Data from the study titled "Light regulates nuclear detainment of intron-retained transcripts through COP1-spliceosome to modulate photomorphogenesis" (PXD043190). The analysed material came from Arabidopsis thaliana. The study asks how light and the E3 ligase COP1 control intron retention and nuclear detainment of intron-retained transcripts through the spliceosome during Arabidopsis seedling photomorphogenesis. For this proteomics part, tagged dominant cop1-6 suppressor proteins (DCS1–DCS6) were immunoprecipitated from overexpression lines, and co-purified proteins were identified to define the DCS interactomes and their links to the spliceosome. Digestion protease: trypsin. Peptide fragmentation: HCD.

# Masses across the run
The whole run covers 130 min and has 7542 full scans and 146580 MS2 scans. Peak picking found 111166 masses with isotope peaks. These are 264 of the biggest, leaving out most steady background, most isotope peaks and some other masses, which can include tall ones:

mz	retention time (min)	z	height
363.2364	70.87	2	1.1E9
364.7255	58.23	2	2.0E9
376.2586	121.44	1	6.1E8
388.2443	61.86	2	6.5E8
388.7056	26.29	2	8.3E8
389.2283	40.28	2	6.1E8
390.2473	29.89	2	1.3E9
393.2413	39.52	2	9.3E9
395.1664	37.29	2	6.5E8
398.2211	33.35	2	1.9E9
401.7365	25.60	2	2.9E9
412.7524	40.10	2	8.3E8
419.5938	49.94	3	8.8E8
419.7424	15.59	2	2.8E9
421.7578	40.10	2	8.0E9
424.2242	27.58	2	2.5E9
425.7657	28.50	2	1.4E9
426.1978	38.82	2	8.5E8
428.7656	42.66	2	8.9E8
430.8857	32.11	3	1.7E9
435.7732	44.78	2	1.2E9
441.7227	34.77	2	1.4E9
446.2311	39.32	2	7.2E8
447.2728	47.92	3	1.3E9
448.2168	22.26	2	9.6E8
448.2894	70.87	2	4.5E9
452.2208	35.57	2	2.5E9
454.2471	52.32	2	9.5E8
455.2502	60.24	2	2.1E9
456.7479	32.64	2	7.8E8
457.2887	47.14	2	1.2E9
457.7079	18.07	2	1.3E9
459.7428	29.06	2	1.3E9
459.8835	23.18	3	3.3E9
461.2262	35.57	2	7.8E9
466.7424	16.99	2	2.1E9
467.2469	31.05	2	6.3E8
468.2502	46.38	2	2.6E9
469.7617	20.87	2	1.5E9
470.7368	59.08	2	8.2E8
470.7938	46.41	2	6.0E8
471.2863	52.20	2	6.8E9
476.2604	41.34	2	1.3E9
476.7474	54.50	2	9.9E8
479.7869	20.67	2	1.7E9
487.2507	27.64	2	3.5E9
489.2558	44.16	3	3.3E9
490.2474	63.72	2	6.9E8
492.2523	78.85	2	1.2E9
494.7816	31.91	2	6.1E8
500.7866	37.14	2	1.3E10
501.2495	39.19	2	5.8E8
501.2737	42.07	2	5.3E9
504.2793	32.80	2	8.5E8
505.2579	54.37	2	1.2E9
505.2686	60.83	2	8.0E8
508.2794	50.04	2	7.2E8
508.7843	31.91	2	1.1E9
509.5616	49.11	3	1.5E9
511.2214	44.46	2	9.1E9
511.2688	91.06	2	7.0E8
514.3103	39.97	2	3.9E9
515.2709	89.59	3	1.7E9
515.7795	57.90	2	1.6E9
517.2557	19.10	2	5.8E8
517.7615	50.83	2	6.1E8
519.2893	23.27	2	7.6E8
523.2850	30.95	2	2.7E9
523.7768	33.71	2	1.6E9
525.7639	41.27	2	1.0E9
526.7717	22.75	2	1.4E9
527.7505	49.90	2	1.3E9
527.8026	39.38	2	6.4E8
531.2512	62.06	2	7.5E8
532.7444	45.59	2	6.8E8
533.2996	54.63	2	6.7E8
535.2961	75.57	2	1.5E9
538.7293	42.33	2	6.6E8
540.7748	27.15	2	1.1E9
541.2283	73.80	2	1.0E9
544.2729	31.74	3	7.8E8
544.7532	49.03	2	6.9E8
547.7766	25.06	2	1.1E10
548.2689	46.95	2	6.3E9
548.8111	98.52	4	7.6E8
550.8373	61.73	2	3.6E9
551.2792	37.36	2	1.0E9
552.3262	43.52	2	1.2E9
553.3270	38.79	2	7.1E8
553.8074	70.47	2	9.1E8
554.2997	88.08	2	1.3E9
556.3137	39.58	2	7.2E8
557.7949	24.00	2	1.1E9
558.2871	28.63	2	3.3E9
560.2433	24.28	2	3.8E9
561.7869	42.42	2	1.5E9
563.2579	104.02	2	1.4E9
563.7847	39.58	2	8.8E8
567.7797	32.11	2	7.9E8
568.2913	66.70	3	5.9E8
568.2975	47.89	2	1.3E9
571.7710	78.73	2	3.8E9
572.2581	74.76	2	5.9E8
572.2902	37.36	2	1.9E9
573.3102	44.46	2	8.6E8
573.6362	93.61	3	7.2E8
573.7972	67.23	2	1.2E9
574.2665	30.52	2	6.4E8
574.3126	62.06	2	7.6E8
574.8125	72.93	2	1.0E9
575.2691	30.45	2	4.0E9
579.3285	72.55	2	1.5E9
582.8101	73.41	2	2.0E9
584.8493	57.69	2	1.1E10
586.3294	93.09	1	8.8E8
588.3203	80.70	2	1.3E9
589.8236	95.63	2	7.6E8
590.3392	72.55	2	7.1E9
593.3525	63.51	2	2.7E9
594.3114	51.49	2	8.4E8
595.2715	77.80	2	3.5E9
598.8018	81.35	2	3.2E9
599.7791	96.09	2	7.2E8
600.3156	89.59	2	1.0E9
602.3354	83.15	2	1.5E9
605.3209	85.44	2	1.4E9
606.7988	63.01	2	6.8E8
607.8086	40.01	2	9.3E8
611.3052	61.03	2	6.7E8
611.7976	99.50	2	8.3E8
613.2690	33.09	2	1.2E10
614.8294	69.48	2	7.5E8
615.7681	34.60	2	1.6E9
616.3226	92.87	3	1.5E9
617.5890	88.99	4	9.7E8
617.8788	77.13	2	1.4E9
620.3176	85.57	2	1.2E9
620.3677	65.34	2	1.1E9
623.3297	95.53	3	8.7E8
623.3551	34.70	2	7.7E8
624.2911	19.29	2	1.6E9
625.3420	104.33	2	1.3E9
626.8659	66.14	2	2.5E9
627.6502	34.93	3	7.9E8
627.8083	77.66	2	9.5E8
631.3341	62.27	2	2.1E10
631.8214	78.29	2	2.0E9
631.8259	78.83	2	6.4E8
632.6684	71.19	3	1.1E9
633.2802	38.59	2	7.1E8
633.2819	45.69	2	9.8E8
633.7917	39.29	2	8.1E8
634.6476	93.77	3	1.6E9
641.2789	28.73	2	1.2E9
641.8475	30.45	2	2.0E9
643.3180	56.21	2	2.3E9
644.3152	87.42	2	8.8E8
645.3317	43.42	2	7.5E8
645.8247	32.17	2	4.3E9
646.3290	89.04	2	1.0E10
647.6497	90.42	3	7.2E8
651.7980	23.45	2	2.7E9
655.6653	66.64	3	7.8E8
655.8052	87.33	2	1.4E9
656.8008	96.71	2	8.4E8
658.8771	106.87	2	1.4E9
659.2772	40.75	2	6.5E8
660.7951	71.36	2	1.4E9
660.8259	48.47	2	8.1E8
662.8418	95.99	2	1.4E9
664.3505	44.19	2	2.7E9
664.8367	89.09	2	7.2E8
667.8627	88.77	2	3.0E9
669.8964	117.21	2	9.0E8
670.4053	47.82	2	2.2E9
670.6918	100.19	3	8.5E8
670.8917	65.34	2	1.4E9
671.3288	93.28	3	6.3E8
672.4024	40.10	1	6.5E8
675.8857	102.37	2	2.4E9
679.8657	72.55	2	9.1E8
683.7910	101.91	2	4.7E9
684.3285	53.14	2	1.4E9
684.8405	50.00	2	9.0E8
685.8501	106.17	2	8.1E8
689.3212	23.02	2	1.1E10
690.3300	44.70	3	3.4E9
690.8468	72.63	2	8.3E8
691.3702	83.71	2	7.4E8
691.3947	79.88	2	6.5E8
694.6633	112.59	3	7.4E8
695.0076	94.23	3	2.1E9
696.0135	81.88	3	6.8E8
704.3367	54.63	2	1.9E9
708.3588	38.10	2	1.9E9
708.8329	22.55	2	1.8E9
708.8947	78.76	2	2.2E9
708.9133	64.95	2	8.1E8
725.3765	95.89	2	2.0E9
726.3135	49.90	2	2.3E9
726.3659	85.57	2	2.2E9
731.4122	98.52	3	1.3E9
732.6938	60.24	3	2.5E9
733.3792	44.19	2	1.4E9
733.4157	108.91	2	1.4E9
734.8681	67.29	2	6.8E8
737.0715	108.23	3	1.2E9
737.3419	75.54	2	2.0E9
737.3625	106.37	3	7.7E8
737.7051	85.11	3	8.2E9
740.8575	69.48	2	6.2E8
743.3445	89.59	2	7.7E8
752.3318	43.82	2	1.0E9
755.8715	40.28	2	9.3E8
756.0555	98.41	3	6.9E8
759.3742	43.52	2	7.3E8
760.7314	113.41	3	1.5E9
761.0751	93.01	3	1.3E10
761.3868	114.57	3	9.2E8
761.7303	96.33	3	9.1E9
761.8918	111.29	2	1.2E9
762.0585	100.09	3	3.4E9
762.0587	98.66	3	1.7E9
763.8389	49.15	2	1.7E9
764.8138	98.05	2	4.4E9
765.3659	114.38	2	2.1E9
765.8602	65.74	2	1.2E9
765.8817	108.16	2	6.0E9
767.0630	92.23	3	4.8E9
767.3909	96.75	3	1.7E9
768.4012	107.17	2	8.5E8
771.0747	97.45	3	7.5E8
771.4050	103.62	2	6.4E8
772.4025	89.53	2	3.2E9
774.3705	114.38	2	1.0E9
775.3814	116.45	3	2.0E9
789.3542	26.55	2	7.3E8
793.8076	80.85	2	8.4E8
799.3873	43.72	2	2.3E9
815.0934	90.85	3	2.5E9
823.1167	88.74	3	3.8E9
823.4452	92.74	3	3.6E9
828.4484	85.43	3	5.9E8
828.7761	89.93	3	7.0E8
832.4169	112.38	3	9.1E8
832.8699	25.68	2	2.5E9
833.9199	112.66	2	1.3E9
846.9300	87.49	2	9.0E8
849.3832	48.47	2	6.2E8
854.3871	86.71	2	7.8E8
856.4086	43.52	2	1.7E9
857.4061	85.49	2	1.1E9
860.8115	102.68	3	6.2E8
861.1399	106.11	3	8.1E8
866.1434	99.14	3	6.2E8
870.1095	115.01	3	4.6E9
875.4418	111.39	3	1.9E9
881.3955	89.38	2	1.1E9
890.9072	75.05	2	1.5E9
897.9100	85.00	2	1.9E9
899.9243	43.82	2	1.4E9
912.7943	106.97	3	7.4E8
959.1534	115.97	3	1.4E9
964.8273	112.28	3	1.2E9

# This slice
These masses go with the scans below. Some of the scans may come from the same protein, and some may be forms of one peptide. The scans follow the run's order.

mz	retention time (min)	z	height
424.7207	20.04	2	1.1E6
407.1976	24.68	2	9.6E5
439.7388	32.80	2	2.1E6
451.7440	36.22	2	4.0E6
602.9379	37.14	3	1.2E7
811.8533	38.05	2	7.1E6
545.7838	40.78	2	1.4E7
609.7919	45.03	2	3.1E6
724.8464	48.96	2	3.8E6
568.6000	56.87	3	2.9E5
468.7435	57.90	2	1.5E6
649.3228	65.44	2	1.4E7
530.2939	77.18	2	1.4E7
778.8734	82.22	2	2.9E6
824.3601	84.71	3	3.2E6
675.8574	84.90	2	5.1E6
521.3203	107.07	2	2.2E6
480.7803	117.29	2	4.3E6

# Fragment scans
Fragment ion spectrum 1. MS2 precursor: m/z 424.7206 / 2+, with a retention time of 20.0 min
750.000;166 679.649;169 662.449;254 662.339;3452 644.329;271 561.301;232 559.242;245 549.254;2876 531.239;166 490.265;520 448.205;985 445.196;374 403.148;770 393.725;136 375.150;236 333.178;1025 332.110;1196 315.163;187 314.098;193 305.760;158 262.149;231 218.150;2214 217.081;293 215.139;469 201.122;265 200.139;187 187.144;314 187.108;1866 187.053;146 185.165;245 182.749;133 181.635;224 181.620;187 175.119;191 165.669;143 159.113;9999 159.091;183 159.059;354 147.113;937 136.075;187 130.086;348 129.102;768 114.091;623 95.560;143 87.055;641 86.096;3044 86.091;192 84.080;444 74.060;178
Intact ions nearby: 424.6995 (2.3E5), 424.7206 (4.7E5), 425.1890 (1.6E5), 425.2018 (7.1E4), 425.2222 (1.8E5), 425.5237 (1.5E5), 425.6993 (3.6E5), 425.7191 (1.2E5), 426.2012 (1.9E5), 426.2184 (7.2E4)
Suggested sequence: SVITDDAK [99%]
From: Ferrochelatase-2, chloroplastic (FC2, O04921)
Fragment ions:
immonium T 74.060
immonium K-NH3 84.080
immonium L/I 86.096
y1-H2O 129.102
y1-NH3 130.086
y1 147.113
a2 159.113
b2 187.108
internal IT-CO 187.144
y2-H2O 200.139
y2-NH3 201.122
internal IT 215.139
internal TD 217.081
y2 218.150
internal TDD-H2O 314.098
y3-H2O 315.163
internal TDD 332.110
y3 333.178
internal TDDA 403.148
internal ITDD 445.196
y4 448.205
y5-H2O 531.239
y5 549.254
y6-H2O 644.329
y6 662.339

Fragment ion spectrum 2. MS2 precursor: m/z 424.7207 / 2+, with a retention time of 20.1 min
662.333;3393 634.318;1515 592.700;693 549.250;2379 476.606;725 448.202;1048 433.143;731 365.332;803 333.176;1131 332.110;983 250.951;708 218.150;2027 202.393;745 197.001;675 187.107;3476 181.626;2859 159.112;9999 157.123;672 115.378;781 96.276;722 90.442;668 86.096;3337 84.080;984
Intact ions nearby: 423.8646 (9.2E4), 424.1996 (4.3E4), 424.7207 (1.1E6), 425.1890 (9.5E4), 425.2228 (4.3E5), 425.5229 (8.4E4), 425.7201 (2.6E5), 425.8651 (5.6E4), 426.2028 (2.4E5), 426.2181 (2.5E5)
The same precursor as scan 1 and at about the same time. Recurring here: that scan's b2, y2, y3, y4, y5 and y6.
Suggested sequence: SVITDDAK [99%]
From: Ferrochelatase-2, chloroplastic (FC2, O04921)
Fragment ions:
immonium K-NH3 84.080
immonium L/I 86.096
a2 159.112
b2 187.107
y2 218.150
internal TDD 332.110
y3 333.176
y4 448.202
y5 549.250
y6 662.333

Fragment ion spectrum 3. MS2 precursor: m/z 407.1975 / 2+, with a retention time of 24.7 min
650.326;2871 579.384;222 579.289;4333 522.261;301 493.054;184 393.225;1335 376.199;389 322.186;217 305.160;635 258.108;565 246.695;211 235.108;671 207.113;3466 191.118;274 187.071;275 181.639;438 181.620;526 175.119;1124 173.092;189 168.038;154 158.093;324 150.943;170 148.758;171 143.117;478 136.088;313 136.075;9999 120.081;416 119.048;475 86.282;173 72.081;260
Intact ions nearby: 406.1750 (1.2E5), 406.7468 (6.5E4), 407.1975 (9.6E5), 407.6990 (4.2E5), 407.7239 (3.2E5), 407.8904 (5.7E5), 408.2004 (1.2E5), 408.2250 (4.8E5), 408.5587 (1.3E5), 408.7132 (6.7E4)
Suggested sequence: YAGEAFR [99%]
From: Enolase 1, chloroplastic (ENO1, Q9C9C4)
Fragment ions:
immonium F 120.081
immonium Y 136.075
y1-NH3 158.093
y1 175.119
internal GE 187.071
a2 207.113
b2 235.108
internal AGE 258.108
y2-NH3 305.160
y2 322.186
y3-NH3 376.199
y3 393.225
y5 579.289
y6 650.326

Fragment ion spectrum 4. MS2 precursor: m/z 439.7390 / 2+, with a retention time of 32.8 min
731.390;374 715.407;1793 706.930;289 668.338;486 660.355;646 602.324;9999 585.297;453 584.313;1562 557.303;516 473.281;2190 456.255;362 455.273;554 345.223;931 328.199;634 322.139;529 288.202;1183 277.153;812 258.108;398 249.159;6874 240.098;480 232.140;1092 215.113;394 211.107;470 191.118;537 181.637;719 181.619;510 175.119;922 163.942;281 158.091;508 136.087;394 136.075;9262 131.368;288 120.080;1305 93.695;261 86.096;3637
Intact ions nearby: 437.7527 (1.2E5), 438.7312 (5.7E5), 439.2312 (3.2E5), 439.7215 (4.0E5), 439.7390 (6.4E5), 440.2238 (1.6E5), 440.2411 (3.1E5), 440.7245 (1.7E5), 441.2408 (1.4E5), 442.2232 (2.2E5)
Suggested sequence: YIEQLGR [99%]
From: Ubiquitin carboxyl-terminal hydrolase 3 (UBP3, O24454)
Fragment ions:
immonium L/I 86.096
immonium Y 136.075
y1-NH3 158.091
y1 175.119
y2-NH3 215.113
y2 232.140
internal EQ-H2O 240.098
a2 249.159
internal EQ 258.108
b2 277.153
y3-NH3 328.199
y3 345.223
y4-H2O 455.273
y4-NH3 456.255
y4 473.281
y5-H2O 584.313
y5-NH3 585.297
y5 602.324
y6 715.407

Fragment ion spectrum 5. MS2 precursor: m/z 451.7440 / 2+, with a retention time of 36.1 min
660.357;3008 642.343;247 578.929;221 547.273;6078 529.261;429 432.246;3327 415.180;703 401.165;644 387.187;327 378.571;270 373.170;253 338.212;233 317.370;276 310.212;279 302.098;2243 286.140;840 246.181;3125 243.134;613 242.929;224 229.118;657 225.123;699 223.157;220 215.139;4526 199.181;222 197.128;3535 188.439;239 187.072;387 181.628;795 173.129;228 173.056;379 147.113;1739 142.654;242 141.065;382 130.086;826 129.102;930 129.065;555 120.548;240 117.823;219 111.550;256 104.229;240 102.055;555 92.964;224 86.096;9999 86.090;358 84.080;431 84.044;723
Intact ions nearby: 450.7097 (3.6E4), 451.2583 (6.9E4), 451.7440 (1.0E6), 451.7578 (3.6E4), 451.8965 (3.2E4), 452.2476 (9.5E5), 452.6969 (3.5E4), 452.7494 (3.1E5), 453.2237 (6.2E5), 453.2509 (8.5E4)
Suggested sequence: ELIDGEVK [70%]; or ELLPSTDK [30%]
From: Vacuolar protein sorting-associated protein 29 (VPS29, Q9STT2), if the peptide is right
Fragment ions for the first candidate:
immonium E-H2O 84.044
immonium K-NH3 84.080
immonium L/I 86.096
a1 102.055
y1-H2O 129.102
y1-NH3 130.086
y1 147.113
internal DG 173.056
internal GE 187.072
a2 215.139
b2-H2O 225.123
internal ID 229.118
b2 243.134
y2 246.181
internal IDG 286.140
internal DGE 302.098
b3-H2O 338.212
internal DGEV 401.165
internal IDGE 415.180
y4 432.246
y5-H2O 529.261
y5 547.273
y6-H2O 642.343
y6 660.357

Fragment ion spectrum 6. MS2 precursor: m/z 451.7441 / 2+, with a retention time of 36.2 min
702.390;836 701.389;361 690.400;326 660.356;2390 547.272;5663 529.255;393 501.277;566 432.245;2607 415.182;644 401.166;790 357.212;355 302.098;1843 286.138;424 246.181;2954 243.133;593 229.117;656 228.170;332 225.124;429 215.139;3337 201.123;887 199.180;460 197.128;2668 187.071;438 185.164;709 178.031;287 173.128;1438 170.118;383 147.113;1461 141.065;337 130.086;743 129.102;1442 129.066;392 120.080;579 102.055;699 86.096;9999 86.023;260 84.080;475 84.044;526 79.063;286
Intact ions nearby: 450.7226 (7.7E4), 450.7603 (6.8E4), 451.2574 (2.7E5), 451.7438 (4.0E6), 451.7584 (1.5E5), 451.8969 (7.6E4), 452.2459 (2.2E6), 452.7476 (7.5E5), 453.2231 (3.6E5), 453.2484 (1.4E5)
Suggested sequence: ELIDGEVK [90%]; or ELLPSTDK [5%]
From: Vacuolar protein sorting-associated protein 29 (VPS29, Q9STT2)
Fragment ions for the first candidate:
immonium E-H2O 84.044
immonium K-NH3 84.080
immonium L/I 86.096
a1 102.055
y1-H2O 129.102
y1-NH3 130.086
y1 147.113
internal GE 187.071
internal ID-CO 201.123
a2 215.139
b2-H2O 225.124
y2-H2O 228.170
internal ID 229.117
b2 243.133
y2 246.181
internal IDG 286.138
internal DGE 302.098
y3-H2O 357.212
internal DGEV 401.166
internal IDGE 415.182
y4 432.245
y5 547.272
y6 660.356

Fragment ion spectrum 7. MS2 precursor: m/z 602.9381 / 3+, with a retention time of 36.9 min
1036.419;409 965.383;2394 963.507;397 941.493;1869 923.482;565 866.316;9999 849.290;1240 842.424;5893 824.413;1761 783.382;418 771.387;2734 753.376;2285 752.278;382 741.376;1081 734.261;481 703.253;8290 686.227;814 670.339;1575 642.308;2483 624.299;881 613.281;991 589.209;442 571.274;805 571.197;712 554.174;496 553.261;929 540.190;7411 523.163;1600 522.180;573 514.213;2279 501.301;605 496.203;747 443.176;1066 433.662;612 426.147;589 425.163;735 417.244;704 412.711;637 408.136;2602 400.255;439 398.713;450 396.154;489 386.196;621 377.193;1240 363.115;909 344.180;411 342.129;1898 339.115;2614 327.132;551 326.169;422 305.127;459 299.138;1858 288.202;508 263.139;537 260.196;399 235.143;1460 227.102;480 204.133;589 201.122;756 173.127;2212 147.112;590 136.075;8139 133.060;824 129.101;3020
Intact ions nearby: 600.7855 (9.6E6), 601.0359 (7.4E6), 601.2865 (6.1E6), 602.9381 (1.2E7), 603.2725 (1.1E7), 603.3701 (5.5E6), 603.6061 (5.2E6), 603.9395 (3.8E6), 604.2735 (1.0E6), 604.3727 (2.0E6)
Suggested sequence: no reliable match

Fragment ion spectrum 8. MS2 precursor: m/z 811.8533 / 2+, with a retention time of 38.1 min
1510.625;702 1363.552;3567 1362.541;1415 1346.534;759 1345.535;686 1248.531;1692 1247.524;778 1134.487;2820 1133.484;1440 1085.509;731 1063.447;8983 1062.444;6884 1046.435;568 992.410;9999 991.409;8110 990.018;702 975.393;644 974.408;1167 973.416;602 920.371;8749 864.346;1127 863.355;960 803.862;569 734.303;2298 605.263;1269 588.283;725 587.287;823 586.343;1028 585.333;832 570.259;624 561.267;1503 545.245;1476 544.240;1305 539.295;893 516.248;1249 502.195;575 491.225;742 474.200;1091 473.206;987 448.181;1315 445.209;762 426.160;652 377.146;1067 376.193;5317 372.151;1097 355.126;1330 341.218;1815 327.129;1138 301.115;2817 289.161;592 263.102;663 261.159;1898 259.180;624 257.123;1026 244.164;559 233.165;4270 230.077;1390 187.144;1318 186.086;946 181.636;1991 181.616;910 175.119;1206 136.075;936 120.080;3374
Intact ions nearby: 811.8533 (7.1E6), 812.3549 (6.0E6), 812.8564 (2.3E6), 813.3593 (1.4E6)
Suggested sequence: LFDNAAAGEENDSNR [99%]
From: Cysteine-rich receptor-like protein kinase 25 (CRK25, Q9M0X5)
Fragment ions:
immonium F 120.080
y1 175.119
internal NA 186.086
internal DN 230.077
a2 233.165
internal NAA 257.123
b2 261.159
internal FD 263.102
y2 289.161
internal DNA 301.115
internal DNAA 372.151
b3 376.193
internal FDN 377.146
internal FDNA 448.181
b4-NH3 473.206
y4-NH3 474.200
y4 491.225
b5-NH3 544.240
b5 561.267
y5 605.263
y6 734.303
y7 863.355
y8 920.371
y9-H2O 973.416
y9 991.409
y9 iso1 992.410
y10 1062.444
y10 iso1 1063.447
y11 1133.484
b12 1247.524
y13-NH3 1345.535
y13-NH3 iso1 1346.534
y13 1362.541

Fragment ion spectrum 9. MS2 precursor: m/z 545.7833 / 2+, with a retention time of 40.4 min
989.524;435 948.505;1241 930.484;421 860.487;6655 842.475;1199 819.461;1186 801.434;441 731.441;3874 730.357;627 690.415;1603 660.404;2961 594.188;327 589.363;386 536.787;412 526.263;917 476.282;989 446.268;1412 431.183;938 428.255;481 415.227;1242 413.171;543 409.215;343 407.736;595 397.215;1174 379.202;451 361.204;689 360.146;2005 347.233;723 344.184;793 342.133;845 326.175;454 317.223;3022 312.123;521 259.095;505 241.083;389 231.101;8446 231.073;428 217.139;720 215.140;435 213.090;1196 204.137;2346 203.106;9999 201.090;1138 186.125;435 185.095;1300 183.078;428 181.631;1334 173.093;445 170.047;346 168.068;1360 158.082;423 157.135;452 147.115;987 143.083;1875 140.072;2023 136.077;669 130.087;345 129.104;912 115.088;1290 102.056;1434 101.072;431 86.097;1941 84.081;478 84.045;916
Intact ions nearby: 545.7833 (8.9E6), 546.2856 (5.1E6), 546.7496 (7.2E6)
Suggested sequence: TEEAITELGK [99%]
From: Ferrochelatase-2, chloroplastic (FC2, O04921)
Fragment ions:
immonium E-H2O 84.045
immonium K-NH3 84.081
immonium L/I 86.097
immonium E 102.056
y1-H2O 129.104
y1-NH3 130.087
y1 147.115
internal EA-CO 173.093
internal EA-H2O 183.078
y2-H2O 186.125
internal EA 201.090
a2 203.106
y2 204.137
b2-H2O 213.090
b2 231.101
internal EE 259.095
y3 317.223
internal ITE-H2O 326.175
b3-H2O 342.133
internal ITE 344.184
b3 360.146
b4-H2O 413.171
internal EAIT 415.227
y4-H2O 428.255
b4 431.183
y4 446.268
b5-H2O 526.263
p-H2O^2+ 536.787
y6 660.404
y7 731.441
y8-H2O 842.475
y8 860.487
y9 989.524

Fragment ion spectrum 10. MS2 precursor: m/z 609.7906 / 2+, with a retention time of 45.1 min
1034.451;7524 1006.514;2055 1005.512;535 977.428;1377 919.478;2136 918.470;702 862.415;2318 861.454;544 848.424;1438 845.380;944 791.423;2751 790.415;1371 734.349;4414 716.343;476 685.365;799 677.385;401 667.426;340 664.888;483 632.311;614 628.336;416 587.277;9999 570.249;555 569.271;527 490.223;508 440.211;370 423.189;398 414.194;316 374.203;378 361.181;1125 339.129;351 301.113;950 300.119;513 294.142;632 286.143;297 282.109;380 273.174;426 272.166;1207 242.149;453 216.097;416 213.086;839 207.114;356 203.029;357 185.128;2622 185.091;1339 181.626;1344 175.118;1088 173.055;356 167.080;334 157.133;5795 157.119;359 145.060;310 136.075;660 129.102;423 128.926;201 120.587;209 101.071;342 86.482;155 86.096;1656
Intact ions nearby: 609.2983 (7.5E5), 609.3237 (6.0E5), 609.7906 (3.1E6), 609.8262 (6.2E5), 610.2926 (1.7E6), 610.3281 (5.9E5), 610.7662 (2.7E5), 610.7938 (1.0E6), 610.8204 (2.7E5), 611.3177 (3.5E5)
Suggested sequence: ALGDQFPEGER [99%]
From: Ubiquitin carboxyl-terminal hydrolase 3 (UBP3, O24454) (or a close relative)
Fragment ions:
immonium L/I 86.096
immonium Q 101.071
internal GD-CO 145.060
a2 157.133
internal GD 173.055
y1 175.118
b2 185.128
b3 242.149
y5^2+ 294.142
internal GDQ 301.113
y3 361.181
y7-NH3^2+ 423.189
y4 490.223
y5-H2O 569.271
y5-NH3 570.249
y5 587.277
y6 734.349
y7-NH3 845.380
y8 977.428
y9 1034.451
Likely also present: DPSGAGGYQIPR, charge 2, m/z 609.30; its peaks: b2 213.086, b3 300.119, y7 790.415, y8 861.454, y9 918.470, y10 1005.512

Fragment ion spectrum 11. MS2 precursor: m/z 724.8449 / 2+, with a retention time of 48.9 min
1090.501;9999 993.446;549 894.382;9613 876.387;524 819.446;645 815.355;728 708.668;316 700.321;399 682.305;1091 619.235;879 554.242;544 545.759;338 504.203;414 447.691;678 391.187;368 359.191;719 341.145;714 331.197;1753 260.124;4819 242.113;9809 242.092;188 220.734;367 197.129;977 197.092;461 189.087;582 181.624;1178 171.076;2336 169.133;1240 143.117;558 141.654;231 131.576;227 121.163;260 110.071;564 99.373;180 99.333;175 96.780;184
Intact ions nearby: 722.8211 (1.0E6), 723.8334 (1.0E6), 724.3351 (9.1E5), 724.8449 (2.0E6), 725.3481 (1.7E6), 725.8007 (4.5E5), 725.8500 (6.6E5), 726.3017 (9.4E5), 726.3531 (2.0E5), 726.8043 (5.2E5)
Suggested sequence: STAVPVPDQYDEK [99%]
From: hypothetical protein (At1g68220, A0A178W4G9)
Fragment ions:
internal VP-CO 169.133
b2-H2O 171.076
b2 189.087
internal VP 197.129
b3-H2O 242.113
b3 260.124
a4 331.197
internal PDQ 341.145
b4 359.191
y3 391.187
y7^2+ 447.691
y9^2+ 545.759
y4 554.242
internal PDQYD 619.235
y5 682.305
y7-H2O 876.387
y7 894.382
y8 993.446
y9 1090.501

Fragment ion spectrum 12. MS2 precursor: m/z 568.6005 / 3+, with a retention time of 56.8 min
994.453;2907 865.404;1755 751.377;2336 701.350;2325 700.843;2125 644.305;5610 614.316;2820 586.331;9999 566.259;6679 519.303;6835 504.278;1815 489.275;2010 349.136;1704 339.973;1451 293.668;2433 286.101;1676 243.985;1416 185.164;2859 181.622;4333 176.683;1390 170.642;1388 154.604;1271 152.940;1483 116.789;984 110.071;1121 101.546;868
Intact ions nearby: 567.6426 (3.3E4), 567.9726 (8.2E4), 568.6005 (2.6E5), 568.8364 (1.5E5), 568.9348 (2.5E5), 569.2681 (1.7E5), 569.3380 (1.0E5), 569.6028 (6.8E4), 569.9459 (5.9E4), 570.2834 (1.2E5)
Suggested sequence: DSTIGVHEETMESLR [99%]
From: COP1-interactive protein 1 (CIP1, F4JZY1)
Fragment ions:
immonium H 110.071
b3-H2O 286.101
y4 504.278
y9^2+ 566.259
y11^2+ 644.305
y12^2+ 700.843
y12^2+ iso1 701.350
y13^2+ 751.377
y7 865.404
y8 994.453

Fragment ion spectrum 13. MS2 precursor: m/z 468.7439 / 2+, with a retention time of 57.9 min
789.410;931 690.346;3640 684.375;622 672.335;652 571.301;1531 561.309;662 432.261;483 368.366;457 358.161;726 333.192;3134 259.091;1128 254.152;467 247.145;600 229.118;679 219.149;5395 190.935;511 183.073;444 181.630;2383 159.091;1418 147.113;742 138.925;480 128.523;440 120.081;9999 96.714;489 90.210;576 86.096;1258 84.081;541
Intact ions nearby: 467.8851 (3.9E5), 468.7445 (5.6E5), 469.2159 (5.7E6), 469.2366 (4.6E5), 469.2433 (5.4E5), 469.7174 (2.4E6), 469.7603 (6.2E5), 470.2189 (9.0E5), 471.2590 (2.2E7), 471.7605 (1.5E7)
Suggested sequence: FVEEVWK [99%]
From: UDP-glycosyltransferase 74B1 (UGT74B1, O48676)
Fragment ions:
immonium K-NH3 84.081
immonium F 120.081
y1 147.113
immonium W 159.091
a2 219.149
internal VE 229.118
b2 247.145
internal EE 259.091
y2 333.192
internal VEE 358.161
y3 432.261
y4 561.309
y5-H2O 672.335
y5 690.346
y6 789.410

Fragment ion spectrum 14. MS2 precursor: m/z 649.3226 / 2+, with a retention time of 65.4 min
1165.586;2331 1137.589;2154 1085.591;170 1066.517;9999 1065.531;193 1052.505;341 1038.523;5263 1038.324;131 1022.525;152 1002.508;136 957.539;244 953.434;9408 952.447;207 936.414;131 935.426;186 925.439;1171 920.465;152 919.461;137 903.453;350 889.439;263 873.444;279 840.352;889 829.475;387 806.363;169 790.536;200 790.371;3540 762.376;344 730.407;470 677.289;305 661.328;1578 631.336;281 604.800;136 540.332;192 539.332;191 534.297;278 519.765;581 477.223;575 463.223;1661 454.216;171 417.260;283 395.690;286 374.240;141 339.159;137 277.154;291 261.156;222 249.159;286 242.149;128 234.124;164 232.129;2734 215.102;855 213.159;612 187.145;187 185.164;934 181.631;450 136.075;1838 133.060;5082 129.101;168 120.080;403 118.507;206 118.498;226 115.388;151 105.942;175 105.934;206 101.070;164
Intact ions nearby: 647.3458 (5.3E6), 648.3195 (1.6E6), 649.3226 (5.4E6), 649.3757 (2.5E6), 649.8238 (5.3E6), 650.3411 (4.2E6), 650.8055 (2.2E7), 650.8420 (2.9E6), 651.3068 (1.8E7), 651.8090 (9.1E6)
Suggested sequence: IFREDEYLVN [99%]
From: Ferrochelatase-2, chloroplastic (FC2, O04921)
Fragment ions:
immonium F 120.080
y1 133.060
immonium Y 136.075
internal LV-CO 185.164
internal LV 213.159
y2-NH3 215.102
y2 232.129
internal YL-CO 249.159
b2 261.156
internal YL 277.154
b6^2+ 395.690
b3 417.260
b7^2+ 477.223
b5 661.328
a6 762.376
b6 790.371
a7 925.439
b7-H2O 935.426
b7-NH3 936.414
b7 953.434
a8 1038.523
b8 1066.517
a9 1137.589
b9 1165.586

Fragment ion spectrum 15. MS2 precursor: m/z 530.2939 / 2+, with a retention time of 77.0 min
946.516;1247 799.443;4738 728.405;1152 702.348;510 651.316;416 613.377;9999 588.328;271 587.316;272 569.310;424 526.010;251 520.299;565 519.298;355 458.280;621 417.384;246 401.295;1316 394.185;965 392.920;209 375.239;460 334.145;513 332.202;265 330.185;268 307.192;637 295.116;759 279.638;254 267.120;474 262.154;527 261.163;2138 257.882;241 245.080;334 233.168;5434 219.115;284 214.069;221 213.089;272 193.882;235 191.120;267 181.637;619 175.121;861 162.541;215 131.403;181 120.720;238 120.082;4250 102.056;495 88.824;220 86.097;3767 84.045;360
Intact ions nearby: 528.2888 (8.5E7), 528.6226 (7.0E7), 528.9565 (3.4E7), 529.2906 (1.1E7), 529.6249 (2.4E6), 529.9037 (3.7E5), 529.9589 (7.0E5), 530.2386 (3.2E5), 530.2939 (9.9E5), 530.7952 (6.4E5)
Suggested sequence: LFADPDIIR [99%]
From: Ferrochelatase-2, chloroplastic (FC2, O04921) (or a close relative)
Fragment ions:
immonium L/I 86.097
immonium F 120.082
y1 175.121
internal FA-CO 191.120
internal DP 213.089
internal FA 219.115
a2 233.168
b2 261.163
y5^2+ 307.192
b3 332.202
internal FAD 334.145
y3 401.295
y5 613.377
y6 728.405
y7 799.443
y8 946.516

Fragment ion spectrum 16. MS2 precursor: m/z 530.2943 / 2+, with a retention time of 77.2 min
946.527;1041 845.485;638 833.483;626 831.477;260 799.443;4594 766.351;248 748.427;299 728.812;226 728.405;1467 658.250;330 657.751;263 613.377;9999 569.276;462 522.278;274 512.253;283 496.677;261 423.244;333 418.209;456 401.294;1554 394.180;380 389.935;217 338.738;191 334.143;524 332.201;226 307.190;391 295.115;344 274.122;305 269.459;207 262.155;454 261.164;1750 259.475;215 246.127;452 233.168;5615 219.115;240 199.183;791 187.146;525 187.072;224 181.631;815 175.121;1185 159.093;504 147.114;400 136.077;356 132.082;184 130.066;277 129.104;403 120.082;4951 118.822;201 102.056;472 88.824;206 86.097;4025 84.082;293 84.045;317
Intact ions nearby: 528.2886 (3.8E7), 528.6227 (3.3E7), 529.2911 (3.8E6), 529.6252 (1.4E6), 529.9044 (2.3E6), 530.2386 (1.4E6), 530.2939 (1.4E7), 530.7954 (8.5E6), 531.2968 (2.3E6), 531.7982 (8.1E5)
Same precursor as scan 15 and at about the same time. Shared peaks include that scan's b2, b3, y1, y3, y5, y5^2+, y6 and y7.
Suggested sequence: LFADPDIIR [98%]
From: Ferrochelatase-2, chloroplastic (FC2, O04921) (or a close relative)
Fragment ions:
immonium L/I 86.097
immonium F 120.082
y1 175.121
internal AD 187.072
internal FA 219.115
a2 233.168
b2 261.164
y5^2+ 307.190
b3 332.201
internal FAD 334.143
y3 401.294
y5 613.377
y6 728.405
y7 799.443

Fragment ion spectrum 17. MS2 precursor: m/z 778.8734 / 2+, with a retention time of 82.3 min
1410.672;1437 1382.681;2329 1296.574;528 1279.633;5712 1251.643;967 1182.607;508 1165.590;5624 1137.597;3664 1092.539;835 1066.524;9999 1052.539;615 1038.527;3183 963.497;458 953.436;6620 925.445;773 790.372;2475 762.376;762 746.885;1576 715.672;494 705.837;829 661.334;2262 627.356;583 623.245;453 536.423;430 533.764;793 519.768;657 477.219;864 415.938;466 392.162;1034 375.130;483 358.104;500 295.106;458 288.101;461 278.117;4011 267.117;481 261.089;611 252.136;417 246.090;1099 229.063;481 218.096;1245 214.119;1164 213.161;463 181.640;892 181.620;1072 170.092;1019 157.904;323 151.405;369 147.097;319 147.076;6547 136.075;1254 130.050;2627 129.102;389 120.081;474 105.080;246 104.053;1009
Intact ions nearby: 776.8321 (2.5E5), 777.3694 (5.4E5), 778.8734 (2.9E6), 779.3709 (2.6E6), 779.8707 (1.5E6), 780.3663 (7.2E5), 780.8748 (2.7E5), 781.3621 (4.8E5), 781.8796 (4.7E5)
Relative to scan 14, the neutral mass is about 259.10 Da heavier. The peaks in common include scan 14's b5, b6, b7, b7^2+, b8 and b9. Shifted by that mass: that scan's y1 to 392.162 (y3 here).
Suggested sequence: IFREDEYLVNMQ [99%]
From: Ferrochelatase-2, chloroplastic (FC2, O04921)
Fragment ions:
immonium M 104.053
immonium F 120.081
y1-NH3 130.050
immonium Y 136.075
y1 147.076
internal LV 213.161
internal VN 214.119
internal NM-CO 218.096
internal NM 246.090
y2-NH3 261.089
y2 278.117
y3-NH3 375.130
y3 392.162
b7^2+ 477.219
b8^2+ 533.764
b5 661.334
b11^2+ 705.837
a6 762.376
b6 790.372
a7 925.445
b7 953.436
a8 1038.527
b8 1066.524
a9 1137.597
b9 1165.590
a10 1251.643
b10 1279.633
y10 1296.574
a11 1382.681
b11 1410.672

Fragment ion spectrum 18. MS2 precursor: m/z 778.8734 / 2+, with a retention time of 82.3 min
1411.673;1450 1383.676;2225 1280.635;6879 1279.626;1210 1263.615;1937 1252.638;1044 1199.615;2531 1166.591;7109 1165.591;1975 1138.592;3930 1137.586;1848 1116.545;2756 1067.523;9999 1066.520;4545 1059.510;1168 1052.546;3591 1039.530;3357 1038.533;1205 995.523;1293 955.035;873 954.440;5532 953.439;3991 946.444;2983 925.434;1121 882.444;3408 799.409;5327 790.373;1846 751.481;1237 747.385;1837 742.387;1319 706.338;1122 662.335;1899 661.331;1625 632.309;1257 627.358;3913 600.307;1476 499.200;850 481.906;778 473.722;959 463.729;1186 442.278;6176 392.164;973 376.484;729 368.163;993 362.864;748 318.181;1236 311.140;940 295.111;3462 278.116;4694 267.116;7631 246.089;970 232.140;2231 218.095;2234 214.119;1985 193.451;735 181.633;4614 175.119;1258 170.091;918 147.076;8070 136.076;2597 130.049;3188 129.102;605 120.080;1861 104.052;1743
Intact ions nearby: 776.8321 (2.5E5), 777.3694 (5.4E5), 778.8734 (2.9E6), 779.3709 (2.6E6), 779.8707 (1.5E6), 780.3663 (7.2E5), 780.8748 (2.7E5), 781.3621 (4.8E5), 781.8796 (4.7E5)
The same precursor as scan 17 and at about the same time. The peaks in common include that scan's b6, b7, b8, b9, b10, y1, y2 and y3.
Suggested sequence: IFREDEYLVNMQ [99%]
From: Ferrochelatase-2, chloroplastic (FC2, O04921)
Fragment ions:
immonium M 104.052
immonium F 120.080
y1-NH3 130.049
immonium Y 136.076
y1 147.076
y2 278.116
y3 392.164
b5 661.331
b6 790.373
b7 953.439
b8 1066.520
b9 1165.591
b10 1279.626

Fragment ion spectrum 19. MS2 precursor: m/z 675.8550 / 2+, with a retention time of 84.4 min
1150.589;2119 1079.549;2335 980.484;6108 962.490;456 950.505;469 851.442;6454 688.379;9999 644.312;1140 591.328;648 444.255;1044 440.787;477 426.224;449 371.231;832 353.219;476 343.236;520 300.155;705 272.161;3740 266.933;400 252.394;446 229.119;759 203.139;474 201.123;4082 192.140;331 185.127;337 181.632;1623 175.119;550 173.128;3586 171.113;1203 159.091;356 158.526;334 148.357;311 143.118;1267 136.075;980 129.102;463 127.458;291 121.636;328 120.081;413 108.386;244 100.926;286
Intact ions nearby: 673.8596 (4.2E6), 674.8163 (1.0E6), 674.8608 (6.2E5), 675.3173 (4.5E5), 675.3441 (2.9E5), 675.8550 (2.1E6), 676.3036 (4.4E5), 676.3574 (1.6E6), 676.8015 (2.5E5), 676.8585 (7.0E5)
Suggested sequence: SLAVEYPFPTAR [99%]
From: Nonsense-mediated mRNA decay factor SMG7 (SMG7, A9QM73)
Fragment ions:
immonium F 120.081
immonium Y 136.075
internal AV-CO 143.118
internal AV 171.113
a2 173.128
y1 175.119
internal LA 185.127
b2 201.123
internal VE 229.119
b3 272.161
internal AVE 300.155
a4 343.236
b4-H2O 353.219
b4 371.231
y7^2+ 426.224
y4 444.255
y5 591.328
y6 688.379
y7 851.442
y8 980.484
y9 1079.549
y10 1150.589

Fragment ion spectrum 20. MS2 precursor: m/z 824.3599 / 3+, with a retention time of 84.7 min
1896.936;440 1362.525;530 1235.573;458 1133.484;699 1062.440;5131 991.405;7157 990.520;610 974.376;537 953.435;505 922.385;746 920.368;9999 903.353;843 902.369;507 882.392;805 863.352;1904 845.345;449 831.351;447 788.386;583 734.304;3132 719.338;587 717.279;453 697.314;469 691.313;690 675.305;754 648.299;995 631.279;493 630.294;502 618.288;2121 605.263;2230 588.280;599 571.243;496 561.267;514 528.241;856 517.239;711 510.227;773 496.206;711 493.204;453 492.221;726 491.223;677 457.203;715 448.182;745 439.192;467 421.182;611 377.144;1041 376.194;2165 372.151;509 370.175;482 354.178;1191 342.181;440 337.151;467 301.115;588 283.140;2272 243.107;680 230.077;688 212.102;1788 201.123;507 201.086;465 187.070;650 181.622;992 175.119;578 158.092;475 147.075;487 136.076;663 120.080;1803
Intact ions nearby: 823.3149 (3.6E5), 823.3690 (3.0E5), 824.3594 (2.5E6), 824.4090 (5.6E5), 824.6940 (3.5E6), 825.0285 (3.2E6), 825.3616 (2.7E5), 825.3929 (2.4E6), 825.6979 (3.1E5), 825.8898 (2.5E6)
Compared with scan 8, this peptide measures about 848.37 Da heavier. The peaks in common include scan 8's y4, y5, y6, y7, y8, y9, y10 and y11.
Suggested sequence: SSPNAAYASLFDNAAAGEENDSNR [99%]
From: Cysteine-rich receptor-like protein kinase 25 (CRK25, Q9M0X5)
Fragment ions:
immonium F 120.080
immonium Y 136.076
a2 147.075
y1-NH3 158.092
y1 175.119
internal GE 187.070
internal SL 201.123
internal PN 212.102
internal DN 230.077
internal PNA 283.140
internal DNA 301.115
internal PNAA 354.178
internal DNAA 372.151
y3 376.194
internal FDN 377.144
b5-H2O 439.192
internal FDNA 448.182
b5 457.203
y4 491.223
y9^2+ 496.206
b6-H2O 510.227
internal PNAAY 517.239
b6 528.241
internal PNAAYA 588.280
y5 605.263
y6-NH3 717.279
y6 734.304
y7-H2O 845.345
y7 863.352
y8 920.368
y9-NH3 974.376
y9 991.405
y10 1062.440
y11 1133.484

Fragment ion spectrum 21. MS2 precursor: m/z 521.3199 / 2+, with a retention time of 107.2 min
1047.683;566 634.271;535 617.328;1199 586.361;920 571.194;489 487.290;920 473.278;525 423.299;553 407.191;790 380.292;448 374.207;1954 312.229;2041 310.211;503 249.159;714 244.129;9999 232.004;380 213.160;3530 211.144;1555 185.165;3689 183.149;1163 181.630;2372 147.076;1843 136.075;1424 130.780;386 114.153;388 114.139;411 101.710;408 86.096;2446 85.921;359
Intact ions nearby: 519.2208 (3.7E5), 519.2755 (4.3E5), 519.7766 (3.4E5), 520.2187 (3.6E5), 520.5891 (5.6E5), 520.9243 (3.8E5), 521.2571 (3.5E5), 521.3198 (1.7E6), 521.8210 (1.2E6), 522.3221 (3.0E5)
Suggested sequence: LVVLPLYPQ [99%]
From: Ferrochelatase-2, chloroplastic (FC2, O04921) (or a close relative)
Fragment ions:
immonium L/I 86.096
immonium Y 136.075
y1 147.076
internal LP-CO 183.149
a2 185.165
internal LP 211.144
b2 213.160
y2 244.129
internal VLP 310.211
b3 312.229
internal PLY 374.207
y3 407.191
internal VLPL 423.299
internal LPLY 487.290
y5 617.328

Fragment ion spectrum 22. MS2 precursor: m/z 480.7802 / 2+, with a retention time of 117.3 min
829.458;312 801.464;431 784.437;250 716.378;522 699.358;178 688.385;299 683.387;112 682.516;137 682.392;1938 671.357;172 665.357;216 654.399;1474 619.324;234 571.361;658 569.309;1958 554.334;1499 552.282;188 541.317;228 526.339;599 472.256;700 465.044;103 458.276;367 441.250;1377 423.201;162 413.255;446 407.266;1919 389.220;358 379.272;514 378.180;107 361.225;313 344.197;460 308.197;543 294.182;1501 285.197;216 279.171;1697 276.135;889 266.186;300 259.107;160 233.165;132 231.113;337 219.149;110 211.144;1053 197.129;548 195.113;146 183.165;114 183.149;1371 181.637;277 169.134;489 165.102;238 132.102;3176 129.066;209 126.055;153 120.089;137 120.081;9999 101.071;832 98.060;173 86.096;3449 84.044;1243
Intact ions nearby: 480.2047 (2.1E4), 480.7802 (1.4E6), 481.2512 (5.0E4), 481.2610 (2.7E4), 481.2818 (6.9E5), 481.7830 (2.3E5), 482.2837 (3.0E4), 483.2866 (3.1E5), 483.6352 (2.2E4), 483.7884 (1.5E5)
Suggested sequence: LPPVFQFL [98%]
From: Ferrochelatase-2, chloroplastic (FC2, O04921)
Fragment ions:
immonium Q-NH3 84.044
immonium L/I 86.096
immonium Q 101.071
immonium F 120.081
y1 132.102
internal PV-CO 169.134
a2 183.149
internal PP 195.113
internal PV 197.129
b2 211.144
internal FQ 276.135
y2 279.171
internal PPV 294.182
b3 308.197
internal PVF 344.197
a4 379.272
y3-H2O 389.220
b4 407.266
internal FQF 423.201
internal PPVF 441.250
internal PVFQ 472.256
a5 526.339
b5 554.334
internal PPVFQ 569.309
internal PVFQF 619.324
a6 654.399
b6 682.392
internal PPVFQF 716.378
a7 801.464
b7 829.458

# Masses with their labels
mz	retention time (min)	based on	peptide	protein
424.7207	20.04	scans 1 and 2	SVITDDAK	FC2
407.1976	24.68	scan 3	YAGEAFR	ENO1
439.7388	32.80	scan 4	YIEQLGR	UBP3
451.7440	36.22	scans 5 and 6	ELIDGEVK	VPS29
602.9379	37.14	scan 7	not assigned	-
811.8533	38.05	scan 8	LFDNAAAGEENDSNR	CRK25
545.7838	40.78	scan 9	TEEAITELGK	FC2
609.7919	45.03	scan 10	ALGDQFPEGER	UBP3 (or a close relative)
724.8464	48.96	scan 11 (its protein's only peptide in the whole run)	STAVPVPDQYDEK	hypothetical protein (A0A178W4G9) (rests on one peptide)
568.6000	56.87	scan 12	DSTIGVHEETMESLR	CIP1
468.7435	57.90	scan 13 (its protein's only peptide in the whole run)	FVEEVWK	UGT74B1 (rests on one peptide)
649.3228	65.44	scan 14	IFREDEYLVN	FC2
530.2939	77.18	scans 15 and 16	LFADPDIIR	FC2 (or a close relative)
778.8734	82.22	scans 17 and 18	IFREDEYLVNMQ	FC2
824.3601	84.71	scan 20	SSPNAAYASLFDNAAAGEENDSNR	CRK25
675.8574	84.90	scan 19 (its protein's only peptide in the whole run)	SLAVEYPFPTAR	SMG7 (rests on one peptide)
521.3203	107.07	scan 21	LVVLPLYPQ	FC2 (or a close relative)
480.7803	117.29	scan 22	LPPVFQFL	FC2

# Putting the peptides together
- Scans 1, 2, 9, 14, 15, 16, 17, 18, 21 and 22: 7 peptides of Ferrochelatase-2, chloroplastic (FC2, O04921). These scans cover residues 93-100, 124-140, 219-227, 243-254 and 351-360 of its 512 residues. 2 of the peptides could also come from a close relative.
- Scans 4 and 10: 2 peptides of Ubiquitin carboxyl-terminal hydrolase 3 (UBP3, O24454). These scans cover residues 11-21 and 264-270 of its 371 residues. 1 of the peptides could also come from a close relative.
- Scans 8 and 20: 2 peptides of Cysteine-rich receptor-like protein kinase 25 (CRK25, Q9M0X5). These scans cover residues 58-81 of its 675 residues.